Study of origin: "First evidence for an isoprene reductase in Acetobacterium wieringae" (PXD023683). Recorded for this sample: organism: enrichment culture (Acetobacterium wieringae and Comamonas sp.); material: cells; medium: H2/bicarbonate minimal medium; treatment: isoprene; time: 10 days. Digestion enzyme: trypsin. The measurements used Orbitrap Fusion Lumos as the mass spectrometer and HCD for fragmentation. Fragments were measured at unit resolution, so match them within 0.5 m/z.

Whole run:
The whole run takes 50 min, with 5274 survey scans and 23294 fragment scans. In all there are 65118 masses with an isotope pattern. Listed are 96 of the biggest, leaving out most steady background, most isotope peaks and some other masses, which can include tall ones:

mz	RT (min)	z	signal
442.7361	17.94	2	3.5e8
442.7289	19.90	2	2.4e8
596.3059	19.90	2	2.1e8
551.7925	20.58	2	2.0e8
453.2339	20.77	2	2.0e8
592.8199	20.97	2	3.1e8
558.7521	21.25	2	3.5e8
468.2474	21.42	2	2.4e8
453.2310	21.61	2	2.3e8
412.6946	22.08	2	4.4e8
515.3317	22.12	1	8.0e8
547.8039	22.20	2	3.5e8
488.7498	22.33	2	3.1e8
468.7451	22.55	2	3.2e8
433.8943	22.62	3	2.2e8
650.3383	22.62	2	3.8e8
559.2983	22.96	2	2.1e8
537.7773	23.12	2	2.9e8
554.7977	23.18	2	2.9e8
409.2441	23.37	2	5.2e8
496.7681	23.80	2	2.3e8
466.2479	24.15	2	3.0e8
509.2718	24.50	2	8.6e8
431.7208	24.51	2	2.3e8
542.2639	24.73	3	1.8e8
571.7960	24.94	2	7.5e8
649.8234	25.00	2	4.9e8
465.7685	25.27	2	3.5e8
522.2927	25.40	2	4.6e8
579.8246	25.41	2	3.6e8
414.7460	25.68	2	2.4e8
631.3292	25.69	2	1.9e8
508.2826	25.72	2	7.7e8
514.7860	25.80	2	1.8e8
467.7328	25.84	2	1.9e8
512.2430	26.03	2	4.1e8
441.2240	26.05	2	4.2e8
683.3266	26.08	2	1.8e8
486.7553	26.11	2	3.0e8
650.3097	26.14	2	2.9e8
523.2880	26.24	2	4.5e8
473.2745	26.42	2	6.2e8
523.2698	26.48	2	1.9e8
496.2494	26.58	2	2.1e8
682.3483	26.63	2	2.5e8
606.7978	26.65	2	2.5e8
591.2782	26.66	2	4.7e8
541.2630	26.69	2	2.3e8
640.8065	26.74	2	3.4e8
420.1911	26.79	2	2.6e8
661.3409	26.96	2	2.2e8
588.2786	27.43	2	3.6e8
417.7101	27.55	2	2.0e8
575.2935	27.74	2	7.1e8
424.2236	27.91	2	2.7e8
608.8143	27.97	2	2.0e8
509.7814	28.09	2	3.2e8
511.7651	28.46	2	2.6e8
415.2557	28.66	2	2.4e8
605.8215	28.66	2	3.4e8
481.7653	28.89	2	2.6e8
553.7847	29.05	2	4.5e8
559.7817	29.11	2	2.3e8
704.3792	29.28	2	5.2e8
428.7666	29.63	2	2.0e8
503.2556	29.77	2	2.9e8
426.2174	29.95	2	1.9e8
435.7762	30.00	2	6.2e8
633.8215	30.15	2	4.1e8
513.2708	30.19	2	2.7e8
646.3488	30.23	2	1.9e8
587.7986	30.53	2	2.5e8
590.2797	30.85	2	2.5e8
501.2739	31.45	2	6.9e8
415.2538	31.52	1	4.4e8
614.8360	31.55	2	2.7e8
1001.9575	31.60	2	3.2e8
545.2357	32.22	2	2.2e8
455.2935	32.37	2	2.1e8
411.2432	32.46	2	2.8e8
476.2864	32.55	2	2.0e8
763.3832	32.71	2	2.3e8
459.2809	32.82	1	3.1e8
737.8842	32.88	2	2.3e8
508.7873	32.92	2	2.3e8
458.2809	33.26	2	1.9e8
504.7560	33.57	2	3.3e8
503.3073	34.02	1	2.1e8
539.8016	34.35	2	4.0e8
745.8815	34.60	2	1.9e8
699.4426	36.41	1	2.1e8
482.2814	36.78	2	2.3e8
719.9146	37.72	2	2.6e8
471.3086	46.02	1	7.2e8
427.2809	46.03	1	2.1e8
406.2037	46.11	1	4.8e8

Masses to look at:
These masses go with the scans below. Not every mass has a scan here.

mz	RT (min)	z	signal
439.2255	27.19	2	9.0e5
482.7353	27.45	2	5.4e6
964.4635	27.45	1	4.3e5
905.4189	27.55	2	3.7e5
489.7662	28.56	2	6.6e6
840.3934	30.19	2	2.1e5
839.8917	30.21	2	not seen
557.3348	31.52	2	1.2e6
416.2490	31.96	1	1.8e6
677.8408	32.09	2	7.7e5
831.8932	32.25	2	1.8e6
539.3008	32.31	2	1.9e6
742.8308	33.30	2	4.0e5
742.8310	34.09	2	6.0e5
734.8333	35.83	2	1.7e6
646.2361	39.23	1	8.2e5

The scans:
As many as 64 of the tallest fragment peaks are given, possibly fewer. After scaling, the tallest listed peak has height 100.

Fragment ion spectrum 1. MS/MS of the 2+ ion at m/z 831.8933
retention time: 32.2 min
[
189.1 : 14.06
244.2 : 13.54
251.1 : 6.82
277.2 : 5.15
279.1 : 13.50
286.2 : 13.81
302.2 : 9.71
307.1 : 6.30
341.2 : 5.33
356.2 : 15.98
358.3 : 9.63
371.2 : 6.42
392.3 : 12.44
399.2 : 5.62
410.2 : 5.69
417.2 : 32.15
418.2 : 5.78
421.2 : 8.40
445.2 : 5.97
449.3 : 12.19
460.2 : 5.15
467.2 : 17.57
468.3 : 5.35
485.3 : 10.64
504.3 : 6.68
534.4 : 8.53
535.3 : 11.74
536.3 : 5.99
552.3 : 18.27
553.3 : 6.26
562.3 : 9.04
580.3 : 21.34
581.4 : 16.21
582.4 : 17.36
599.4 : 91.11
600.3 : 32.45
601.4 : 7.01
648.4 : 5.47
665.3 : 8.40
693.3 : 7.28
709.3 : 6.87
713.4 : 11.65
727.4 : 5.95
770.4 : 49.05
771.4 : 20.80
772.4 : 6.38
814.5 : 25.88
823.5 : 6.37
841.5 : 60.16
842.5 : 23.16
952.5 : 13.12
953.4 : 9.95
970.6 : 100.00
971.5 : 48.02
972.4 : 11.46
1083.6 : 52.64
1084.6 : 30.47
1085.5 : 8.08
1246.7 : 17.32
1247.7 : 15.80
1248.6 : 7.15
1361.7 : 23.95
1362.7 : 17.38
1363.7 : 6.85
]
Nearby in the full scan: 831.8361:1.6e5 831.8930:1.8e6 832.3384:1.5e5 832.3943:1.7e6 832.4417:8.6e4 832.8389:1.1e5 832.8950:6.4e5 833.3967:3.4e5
Possible peptides:
#1 MGIDYIEAGNPGSNPK	very strong
Annotation:
189.1 b2
244.2 y2
302.2 b3
341.2 y3-NH3
358.3 y3
399.2 b4-H2O
417.2 b4
418.2 b4 isotope
421.2 y9 2+
445.2 y4
485.3 y5-NH3
552.3 a5
562.3 b5-H2O
580.3 b5
582.4 y6-NH3
599.4 y6
600.3 y6 isotope
665.3 a6
693.3 b6
713.4 y7
770.4 y8
771.4 y8 isotope
841.5 y9
842.5 y9 isotope
952.5 y10-H2O
970.6 y10
971.5 y10 isotope
1083.6 y11
1084.6 y11 isotope
1246.7 y12
1247.7 y12 isotope
1361.7 y13
1362.7 y13 isotope

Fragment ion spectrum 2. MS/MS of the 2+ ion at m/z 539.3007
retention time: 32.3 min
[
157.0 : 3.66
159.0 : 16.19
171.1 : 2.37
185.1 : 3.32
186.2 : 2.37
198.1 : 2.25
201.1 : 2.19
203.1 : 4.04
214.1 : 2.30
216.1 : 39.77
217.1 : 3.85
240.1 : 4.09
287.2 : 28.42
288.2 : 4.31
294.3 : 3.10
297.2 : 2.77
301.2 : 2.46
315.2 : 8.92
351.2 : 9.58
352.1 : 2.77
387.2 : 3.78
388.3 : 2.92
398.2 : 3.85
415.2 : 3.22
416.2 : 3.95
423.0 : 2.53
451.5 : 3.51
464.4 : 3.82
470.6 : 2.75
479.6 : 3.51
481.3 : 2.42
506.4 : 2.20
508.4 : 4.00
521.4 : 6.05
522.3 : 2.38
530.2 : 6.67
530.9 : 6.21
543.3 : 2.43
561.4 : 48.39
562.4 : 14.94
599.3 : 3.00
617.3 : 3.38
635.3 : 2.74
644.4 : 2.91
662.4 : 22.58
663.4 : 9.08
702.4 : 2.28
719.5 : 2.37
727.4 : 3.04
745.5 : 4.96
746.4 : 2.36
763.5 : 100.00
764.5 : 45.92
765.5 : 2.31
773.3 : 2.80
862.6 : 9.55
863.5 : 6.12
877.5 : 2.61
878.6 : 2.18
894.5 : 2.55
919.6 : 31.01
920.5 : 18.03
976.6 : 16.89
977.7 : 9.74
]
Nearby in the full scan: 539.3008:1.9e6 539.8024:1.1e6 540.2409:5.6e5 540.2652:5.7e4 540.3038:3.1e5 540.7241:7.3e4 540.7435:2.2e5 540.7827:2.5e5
Possible peptides:
#1 TGGVTTPLGFK	very strong
Annotation:
159.0 b2
198.1 b3-H2O
216.1 b3
287.2 a4
294.3 y2
297.2 b4-H2O
315.2 b4
351.2 y3
352.1 y3 isotope
398.2 b5-H2O
416.2 b5
464.4 y4
543.3 y5-H2O
561.4 y5
562.4 y5 isotope
644.4 y6-H2O
662.4 y6
663.4 y6 isotope
727.4 b8
745.5 y7-H2O
763.5 y7
764.5 y7 isotope
862.6 y8
863.5 y8 isotope
919.6 y9
920.5 y9 isotope
976.6 y10
977.7 y10 isotope

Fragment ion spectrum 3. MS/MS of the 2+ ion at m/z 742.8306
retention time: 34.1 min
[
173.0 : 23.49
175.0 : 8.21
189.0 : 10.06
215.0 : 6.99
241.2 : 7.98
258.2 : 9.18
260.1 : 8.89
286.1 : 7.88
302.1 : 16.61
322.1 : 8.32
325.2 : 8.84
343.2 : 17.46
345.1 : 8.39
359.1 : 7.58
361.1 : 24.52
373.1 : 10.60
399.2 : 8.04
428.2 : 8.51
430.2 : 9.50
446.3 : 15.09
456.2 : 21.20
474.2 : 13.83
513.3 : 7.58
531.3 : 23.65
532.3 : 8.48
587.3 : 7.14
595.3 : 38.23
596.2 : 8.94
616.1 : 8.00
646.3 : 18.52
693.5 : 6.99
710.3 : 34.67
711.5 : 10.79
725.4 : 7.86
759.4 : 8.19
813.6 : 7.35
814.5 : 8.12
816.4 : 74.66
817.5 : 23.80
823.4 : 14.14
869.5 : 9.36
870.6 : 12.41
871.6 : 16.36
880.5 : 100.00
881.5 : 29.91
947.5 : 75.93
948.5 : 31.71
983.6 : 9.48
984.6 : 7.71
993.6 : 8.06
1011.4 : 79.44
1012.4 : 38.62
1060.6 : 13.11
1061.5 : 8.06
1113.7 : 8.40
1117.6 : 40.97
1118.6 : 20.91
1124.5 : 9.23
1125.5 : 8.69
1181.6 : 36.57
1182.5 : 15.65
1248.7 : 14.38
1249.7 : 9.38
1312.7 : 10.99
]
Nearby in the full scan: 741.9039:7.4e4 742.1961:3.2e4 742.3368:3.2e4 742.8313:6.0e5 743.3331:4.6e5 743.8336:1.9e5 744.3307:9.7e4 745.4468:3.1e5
Possible peptides:
#1 TAMGLMGLDSGEM[+15.9949]R	very strong
Annotation:
173.0 b2
175.0 y1
286.1 b3-H2O
322.1 y2
343.2 b4-H2O
361.1 b4
446.3 a5
456.2 b5-H2O
474.2 b5
587.3 b6-H2O
595.3 y5
596.2 y5 isotope
693.5 y6-NH3
710.3 y6
711.5 y6 isotope
823.4 y7
880.5 y8
881.5 y8 isotope
1011.4 y9
1012.4 y9 isotope
1124.5 y10
1181.6 y11
1182.5 y11 isotope
1312.7 y12

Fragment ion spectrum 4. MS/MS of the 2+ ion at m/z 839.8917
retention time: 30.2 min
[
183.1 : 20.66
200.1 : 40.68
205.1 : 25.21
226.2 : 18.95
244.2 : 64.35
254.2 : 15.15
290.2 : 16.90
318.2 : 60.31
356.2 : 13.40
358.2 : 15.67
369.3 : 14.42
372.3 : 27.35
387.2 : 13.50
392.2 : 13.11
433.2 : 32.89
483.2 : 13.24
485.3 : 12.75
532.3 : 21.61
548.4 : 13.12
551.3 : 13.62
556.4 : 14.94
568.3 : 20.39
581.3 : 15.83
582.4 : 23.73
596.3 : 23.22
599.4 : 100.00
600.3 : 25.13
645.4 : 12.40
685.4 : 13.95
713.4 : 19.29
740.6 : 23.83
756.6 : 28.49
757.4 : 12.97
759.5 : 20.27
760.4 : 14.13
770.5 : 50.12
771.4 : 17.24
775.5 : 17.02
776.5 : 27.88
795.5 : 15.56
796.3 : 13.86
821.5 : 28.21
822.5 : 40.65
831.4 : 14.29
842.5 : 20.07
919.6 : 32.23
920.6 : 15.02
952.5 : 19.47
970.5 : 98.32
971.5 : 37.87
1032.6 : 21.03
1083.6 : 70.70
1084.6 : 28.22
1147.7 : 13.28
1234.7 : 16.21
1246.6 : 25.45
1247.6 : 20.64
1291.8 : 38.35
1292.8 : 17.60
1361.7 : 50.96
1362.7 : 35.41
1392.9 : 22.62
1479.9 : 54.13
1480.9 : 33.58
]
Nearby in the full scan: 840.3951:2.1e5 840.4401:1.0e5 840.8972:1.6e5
Against scan 1, this peptide measures about 16.00 Da heavier. Recurring here: scan 1's y3, y6, y7, y8, y10, y11, y12 and y13. Moved by the same mass: that scan's b2 to 205.1, b3 to 318.2, b4 to 433.2, b5 to 596.3.
Possible peptides:
#1 M[+15.9949]GIDYIEAGNPGSNPK	very strong
Annotation:
205.1 b2
226.2 y2-H2O
244.2 y2
290.2 a3
318.2 b3
358.2 y3
433.2 b4
485.3 y5-NH3
568.3 a5
581.3 y6-H2O
582.4 y6-NH3
596.3 b5
599.4 y6
600.3 y6 isotope
713.4 y7
770.5 y8
771.4 y8 isotope
952.5 y10-H2O
970.5 y10
971.5 y10 isotope
1083.6 y11
1084.6 y11 isotope
1246.6 y12
1247.6 y12 isotope
1361.7 y13
1362.7 y13 isotope

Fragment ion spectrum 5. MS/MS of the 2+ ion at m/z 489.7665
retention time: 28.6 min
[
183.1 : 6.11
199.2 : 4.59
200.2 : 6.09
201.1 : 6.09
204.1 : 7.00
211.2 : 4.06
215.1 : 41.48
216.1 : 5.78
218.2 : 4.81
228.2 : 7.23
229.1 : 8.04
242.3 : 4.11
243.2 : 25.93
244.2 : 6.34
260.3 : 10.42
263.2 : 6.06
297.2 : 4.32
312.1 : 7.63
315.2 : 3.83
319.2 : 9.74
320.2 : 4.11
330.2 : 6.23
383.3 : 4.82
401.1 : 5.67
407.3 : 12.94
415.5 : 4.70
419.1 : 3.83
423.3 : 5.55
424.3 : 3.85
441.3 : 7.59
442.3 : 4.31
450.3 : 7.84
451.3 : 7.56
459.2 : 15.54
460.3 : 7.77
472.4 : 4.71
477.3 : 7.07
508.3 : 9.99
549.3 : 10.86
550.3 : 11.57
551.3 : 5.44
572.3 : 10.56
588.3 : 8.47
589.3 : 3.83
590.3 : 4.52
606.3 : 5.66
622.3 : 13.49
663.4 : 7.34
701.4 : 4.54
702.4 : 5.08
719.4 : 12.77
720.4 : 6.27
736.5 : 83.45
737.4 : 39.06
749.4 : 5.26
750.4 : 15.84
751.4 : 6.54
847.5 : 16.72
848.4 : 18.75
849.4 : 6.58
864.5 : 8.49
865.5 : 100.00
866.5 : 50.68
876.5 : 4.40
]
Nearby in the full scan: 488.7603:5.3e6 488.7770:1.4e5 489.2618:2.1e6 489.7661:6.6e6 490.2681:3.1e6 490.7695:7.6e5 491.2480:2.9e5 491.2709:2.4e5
Possible peptides:
#1 IENNTFIK	strong
Annotation:
215.1 a2
242.3 y2-H2O
243.2 b2
260.3 y2
407.3 y3
508.3 y4
572.3 b5
622.3 y5
701.4 b6-H2O
702.4 b6-NH3
719.4 b6
720.4 b6 isotope
736.5 y6
737.4 y6 isotope
847.5 y7-H2O
848.4 y7-NH3
849.4 y7-NH3 isotope
865.5 y7
866.5 y7 isotope

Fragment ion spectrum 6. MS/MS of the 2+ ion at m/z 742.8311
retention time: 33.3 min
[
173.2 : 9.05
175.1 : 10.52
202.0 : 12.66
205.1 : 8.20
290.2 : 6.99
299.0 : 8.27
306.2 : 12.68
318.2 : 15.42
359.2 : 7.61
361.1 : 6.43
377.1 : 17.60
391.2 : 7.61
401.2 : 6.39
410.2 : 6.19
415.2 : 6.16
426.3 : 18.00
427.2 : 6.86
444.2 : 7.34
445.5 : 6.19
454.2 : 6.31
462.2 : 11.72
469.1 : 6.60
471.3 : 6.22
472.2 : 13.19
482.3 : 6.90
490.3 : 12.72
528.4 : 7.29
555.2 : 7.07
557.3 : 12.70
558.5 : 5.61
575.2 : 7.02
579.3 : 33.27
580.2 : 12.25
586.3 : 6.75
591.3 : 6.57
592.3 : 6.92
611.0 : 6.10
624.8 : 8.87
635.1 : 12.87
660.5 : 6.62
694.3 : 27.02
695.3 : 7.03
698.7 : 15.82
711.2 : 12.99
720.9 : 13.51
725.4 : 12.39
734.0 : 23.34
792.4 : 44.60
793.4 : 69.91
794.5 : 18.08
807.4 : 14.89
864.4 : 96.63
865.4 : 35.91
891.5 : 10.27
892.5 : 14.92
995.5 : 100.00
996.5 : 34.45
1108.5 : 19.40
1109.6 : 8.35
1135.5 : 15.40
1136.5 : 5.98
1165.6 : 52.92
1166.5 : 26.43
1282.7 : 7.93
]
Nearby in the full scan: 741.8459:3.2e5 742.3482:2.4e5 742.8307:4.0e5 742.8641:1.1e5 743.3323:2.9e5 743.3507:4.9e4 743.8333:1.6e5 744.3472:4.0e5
Possible peptides:
#1 TAM[+15.9949]GLMGLDSGEMR	very strong
Annotation:
173.2 b2
175.1 y1
306.2 y2
359.2 b4-H2O
377.1 b4
462.2 a5
472.2 b5-H2O
490.3 b5
579.3 y5
580.2 y5 isotope
660.5 b7-H2O
694.3 y6
695.3 y6 isotope
734.0 precursor-H2O 2+
807.4 y7
864.4 y8
865.4 y8 isotope
995.5 y9
996.5 y9 isotope
1108.5 y10
1109.6 y10 isotope
1165.6 y11
1166.5 y11 isotope

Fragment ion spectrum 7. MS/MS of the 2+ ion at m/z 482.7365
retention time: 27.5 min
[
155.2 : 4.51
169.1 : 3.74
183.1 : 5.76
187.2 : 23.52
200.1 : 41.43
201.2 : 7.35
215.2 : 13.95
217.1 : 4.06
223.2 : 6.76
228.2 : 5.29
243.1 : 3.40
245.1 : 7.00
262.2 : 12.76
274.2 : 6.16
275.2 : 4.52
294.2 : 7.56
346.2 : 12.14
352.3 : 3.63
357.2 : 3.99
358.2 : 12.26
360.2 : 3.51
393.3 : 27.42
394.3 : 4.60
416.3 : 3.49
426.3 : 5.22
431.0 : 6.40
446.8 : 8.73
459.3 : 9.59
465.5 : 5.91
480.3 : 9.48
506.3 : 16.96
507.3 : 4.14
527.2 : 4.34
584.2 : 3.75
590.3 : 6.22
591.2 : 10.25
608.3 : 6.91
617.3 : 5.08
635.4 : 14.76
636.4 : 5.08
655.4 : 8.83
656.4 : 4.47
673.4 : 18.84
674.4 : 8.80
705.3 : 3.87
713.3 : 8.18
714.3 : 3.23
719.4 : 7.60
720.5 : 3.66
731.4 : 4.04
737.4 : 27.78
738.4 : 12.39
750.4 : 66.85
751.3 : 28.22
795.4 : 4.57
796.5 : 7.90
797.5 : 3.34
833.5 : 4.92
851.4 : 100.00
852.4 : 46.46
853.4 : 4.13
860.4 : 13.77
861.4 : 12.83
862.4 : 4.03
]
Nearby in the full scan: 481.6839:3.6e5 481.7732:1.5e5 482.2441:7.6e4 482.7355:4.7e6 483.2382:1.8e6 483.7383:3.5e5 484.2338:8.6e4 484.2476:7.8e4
Possible peptides:
#1 ITDEIMDK	very strong
Annotation:
187.2 a2
215.2 b2
262.2 y2
393.3 y3
394.3 y3 isotope
426.3 y7 2+
459.3 b4
506.3 y4
507.3 y4 isotope
617.3 y5-H2O
635.4 y5
636.4 y5 isotope
750.4 y6
751.3 y6 isotope
833.5 y7-H2O
851.4 y7
852.4 y7 isotope

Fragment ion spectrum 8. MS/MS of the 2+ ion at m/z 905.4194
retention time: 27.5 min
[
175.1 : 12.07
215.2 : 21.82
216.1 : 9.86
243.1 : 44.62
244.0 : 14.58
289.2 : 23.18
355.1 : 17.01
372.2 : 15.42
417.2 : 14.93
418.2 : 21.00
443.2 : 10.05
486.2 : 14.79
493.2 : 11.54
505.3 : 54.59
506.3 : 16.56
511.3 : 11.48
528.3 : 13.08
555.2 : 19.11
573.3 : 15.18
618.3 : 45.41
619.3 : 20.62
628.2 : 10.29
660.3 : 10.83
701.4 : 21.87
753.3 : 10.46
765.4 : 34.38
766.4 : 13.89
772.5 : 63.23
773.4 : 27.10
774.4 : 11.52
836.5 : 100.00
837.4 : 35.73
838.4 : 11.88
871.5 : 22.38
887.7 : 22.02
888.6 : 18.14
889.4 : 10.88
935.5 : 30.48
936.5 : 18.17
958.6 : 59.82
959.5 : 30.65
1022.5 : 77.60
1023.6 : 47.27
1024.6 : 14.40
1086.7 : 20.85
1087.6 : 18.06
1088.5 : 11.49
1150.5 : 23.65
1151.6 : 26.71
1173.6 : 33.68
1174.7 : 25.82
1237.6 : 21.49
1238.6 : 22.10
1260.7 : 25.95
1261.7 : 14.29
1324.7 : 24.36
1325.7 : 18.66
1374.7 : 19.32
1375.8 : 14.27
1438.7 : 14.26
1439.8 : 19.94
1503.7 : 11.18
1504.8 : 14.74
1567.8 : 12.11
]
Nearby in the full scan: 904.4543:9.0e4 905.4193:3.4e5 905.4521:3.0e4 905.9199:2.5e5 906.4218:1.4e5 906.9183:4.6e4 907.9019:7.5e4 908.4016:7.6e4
Possible peptides:
#1 IEENSSQSVAM[+15.9949]LSENR	very strong
Annotation:
175.1 y1
215.2 a2
243.1 b2
289.2 y2
372.2 b3
418.2 y3
486.2 b4
505.3 y4
506.3 y4 isotope
555.2 b5-H2O
573.3 b5
618.3 y5
619.3 y5 isotope
660.3 b6
765.4 y6
766.4 y6 isotope
836.5 y7
837.4 y7 isotope
935.5 y8
936.5 y8 isotope
1022.5 y9
1023.6 y9 isotope
1150.5 y10
1237.6 y11
1324.7 y12
1325.7 y12 isotope
1374.7 b13-H2O
1375.8 b13-H2O isotope
1438.7 y13
1503.7 b14-H2O
1504.8 b14-NH3
1567.8 y14

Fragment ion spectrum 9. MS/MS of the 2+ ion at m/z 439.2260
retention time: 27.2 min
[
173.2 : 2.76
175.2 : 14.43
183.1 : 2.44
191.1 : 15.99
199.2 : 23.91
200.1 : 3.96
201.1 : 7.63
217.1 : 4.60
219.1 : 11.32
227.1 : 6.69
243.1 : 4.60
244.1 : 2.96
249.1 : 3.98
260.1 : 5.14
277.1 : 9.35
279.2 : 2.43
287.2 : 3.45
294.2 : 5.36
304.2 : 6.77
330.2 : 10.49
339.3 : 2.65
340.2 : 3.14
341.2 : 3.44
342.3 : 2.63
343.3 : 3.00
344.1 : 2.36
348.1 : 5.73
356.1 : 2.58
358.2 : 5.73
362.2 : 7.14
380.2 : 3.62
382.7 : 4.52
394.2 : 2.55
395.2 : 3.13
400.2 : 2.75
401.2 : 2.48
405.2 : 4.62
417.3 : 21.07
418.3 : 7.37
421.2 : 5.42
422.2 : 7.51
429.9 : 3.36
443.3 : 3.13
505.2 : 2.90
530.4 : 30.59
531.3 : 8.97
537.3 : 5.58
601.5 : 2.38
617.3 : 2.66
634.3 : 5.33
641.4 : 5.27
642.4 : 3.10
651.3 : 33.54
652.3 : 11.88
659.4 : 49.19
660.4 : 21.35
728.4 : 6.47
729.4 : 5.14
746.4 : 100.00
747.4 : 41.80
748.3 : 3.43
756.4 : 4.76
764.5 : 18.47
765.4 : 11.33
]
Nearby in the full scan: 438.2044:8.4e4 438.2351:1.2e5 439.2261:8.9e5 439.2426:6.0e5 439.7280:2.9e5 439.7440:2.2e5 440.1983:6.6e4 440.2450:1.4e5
Possible peptides:
#1 MSEIIER	very strong
Annotation:
175.2 y1
191.1 a2
201.1 b2-H2O
219.1 b2
287.2 y2-NH3
304.2 y2
330.2 b3-H2O
348.1 b3
417.3 y3
418.3 y3 isotope
530.4 y4
531.3 y4 isotope
641.4 y5-H2O
659.4 y5
660.4 y5 isotope
746.4 y6
747.4 y6 isotope

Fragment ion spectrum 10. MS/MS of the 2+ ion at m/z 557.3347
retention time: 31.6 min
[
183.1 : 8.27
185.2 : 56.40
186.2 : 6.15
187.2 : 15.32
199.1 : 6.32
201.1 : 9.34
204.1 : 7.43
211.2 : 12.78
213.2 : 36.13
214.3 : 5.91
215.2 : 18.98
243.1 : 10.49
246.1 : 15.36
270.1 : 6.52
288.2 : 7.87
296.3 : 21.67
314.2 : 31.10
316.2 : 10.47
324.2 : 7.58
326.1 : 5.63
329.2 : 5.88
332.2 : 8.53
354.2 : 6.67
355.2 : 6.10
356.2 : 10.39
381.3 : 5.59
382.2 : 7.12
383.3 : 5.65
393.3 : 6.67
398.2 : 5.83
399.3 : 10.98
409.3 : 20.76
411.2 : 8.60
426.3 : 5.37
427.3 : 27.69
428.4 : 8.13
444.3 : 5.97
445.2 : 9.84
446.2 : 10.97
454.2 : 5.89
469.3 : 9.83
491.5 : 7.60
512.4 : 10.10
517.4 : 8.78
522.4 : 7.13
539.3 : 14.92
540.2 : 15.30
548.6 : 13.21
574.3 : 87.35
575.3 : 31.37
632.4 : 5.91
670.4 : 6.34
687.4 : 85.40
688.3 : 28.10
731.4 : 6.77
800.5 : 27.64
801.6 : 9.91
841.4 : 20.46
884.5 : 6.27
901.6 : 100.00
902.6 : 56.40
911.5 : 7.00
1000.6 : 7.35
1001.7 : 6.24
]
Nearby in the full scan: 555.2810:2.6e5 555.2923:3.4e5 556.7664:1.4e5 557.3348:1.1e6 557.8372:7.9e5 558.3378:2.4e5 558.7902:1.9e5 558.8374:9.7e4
Possible peptides:
#1 IVTLIGANGAGK	very strong
Annotation:
185.2 a2
187.2 y2-NH3
204.1 y2
213.2 b2
296.3 b3-H2O
314.2 b3
332.2 y4
399.3 a4
409.3 b4-H2O
427.3 b4
428.4 b4 isotope
446.2 y5
512.4 a5
517.4 y6
522.4 b5-H2O
548.6 precursor-H2O 2+
574.3 y7
575.3 y7 isotope
670.4 y8-NH3
687.4 y8
688.3 y8 isotope
800.5 y9
801.6 y9 isotope
884.5 y10-NH3
901.6 y10
902.6 y10 isotope
1000.6 y11

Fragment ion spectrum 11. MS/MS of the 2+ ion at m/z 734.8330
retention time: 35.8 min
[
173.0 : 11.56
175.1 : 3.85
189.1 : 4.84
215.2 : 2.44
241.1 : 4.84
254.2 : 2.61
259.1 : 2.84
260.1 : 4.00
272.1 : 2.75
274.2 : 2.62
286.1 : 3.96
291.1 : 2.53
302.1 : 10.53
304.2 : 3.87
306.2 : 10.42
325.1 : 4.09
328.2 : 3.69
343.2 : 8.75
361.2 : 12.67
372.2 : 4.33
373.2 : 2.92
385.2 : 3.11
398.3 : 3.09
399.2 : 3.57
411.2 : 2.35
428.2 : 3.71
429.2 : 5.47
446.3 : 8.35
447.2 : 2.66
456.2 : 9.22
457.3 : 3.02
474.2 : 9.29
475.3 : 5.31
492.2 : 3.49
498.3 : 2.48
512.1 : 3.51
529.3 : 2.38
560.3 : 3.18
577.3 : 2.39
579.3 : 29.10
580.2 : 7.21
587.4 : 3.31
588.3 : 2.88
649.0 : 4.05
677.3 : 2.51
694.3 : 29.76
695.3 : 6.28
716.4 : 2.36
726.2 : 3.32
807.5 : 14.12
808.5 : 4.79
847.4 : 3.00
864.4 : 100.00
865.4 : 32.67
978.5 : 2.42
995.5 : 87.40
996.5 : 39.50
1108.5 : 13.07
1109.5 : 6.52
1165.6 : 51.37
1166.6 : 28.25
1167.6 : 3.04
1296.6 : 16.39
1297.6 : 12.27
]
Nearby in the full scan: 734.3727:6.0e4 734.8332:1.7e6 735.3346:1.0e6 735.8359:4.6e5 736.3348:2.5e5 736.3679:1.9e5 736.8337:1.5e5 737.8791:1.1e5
Against scan 3, this peptide measures about 16.00 Da lighter. Shared peaks include that scan's b2, b4, b5 and y1. Moved by the same mass: that scan's y2 to 306.2, y5 to 579.3, y6 to 694.3, y7 to 807.5, y8 to 864.4.
Possible peptides:
#1 TAMGLMGLDSGEMR	very strong
Annotation:
173.0 b2
175.1 y1
286.1 b3-H2O
304.2 b3
306.2 y2
343.2 b4-H2O
361.2 b4
446.3 a5
456.2 b5-H2O
474.2 b5
492.2 y4
498.3 y9 2+
577.3 a6
579.3 y5
580.2 y5 isotope
587.4 b6-H2O
677.3 y6-NH3
694.3 y6
695.3 y6 isotope
807.5 y7
808.5 y7 isotope
847.4 y8-NH3
864.4 y8
865.4 y8 isotope
978.5 y9-NH3
995.5 y9
996.5 y9 isotope
1108.5 y10
1109.5 y10 isotope
1165.6 y11
1166.6 y11 isotope
1296.6 y12
1297.6 y12 isotope

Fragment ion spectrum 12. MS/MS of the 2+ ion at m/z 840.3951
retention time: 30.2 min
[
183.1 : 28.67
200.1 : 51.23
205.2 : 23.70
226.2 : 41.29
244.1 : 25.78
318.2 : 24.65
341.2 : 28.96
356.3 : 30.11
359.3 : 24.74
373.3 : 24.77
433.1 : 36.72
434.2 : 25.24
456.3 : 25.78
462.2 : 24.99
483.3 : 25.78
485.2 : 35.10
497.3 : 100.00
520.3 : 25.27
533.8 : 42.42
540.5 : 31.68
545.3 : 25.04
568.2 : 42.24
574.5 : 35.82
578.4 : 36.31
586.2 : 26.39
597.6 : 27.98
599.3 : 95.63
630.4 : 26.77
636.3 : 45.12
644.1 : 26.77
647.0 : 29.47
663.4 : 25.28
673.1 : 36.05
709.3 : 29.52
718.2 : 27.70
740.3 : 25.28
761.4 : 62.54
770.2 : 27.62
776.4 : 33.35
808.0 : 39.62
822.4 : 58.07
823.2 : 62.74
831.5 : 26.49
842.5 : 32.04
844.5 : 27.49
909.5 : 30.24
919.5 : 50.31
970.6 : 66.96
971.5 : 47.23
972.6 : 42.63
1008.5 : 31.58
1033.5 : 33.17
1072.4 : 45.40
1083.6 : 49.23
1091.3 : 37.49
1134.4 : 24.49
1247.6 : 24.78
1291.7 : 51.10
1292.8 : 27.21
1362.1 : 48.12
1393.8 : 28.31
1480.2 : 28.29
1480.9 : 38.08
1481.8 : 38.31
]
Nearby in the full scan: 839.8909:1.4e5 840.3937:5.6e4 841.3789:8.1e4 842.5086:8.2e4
Possible peptides:
#1 M[+15.9949]GIDYIEAGNPGSNPK isolated at M+1	very strong
Annotation:
205.2 b2
226.2 y2-H2O
244.1 y2
318.2 b3
341.2 y3-NH3
433.1 b4
578.4 b5-H2O
599.3 y6
709.3 b6
770.2 y8
909.5 b8
970.6 y10
971.5 y10 isotope
1083.6 y11

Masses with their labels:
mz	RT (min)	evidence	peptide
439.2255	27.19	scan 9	MSEIIER
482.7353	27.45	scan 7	ITDEIMDK
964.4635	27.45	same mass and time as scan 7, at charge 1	ITDEIMDK
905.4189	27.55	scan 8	IEENSSQSVAM[+15.9949]LSENR
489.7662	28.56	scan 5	IENNTFIK
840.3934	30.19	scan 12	M[+15.9949]GIDYIEAGNPGSNPK isolated at M+1
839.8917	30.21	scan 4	M[+15.9949]GIDYIEAGNPGSNPK
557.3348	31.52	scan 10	IVTLIGANGAGK
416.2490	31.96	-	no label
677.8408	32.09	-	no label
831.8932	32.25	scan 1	MGIDYIEAGNPGSNPK
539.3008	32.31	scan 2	TGGVTTPLGFK
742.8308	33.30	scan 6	TAM[+15.9949]GLMGLDSGEMR
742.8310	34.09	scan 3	TAMGLMGLDSGEM[+15.9949]R
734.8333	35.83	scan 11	TAMGLMGLDSGEMR
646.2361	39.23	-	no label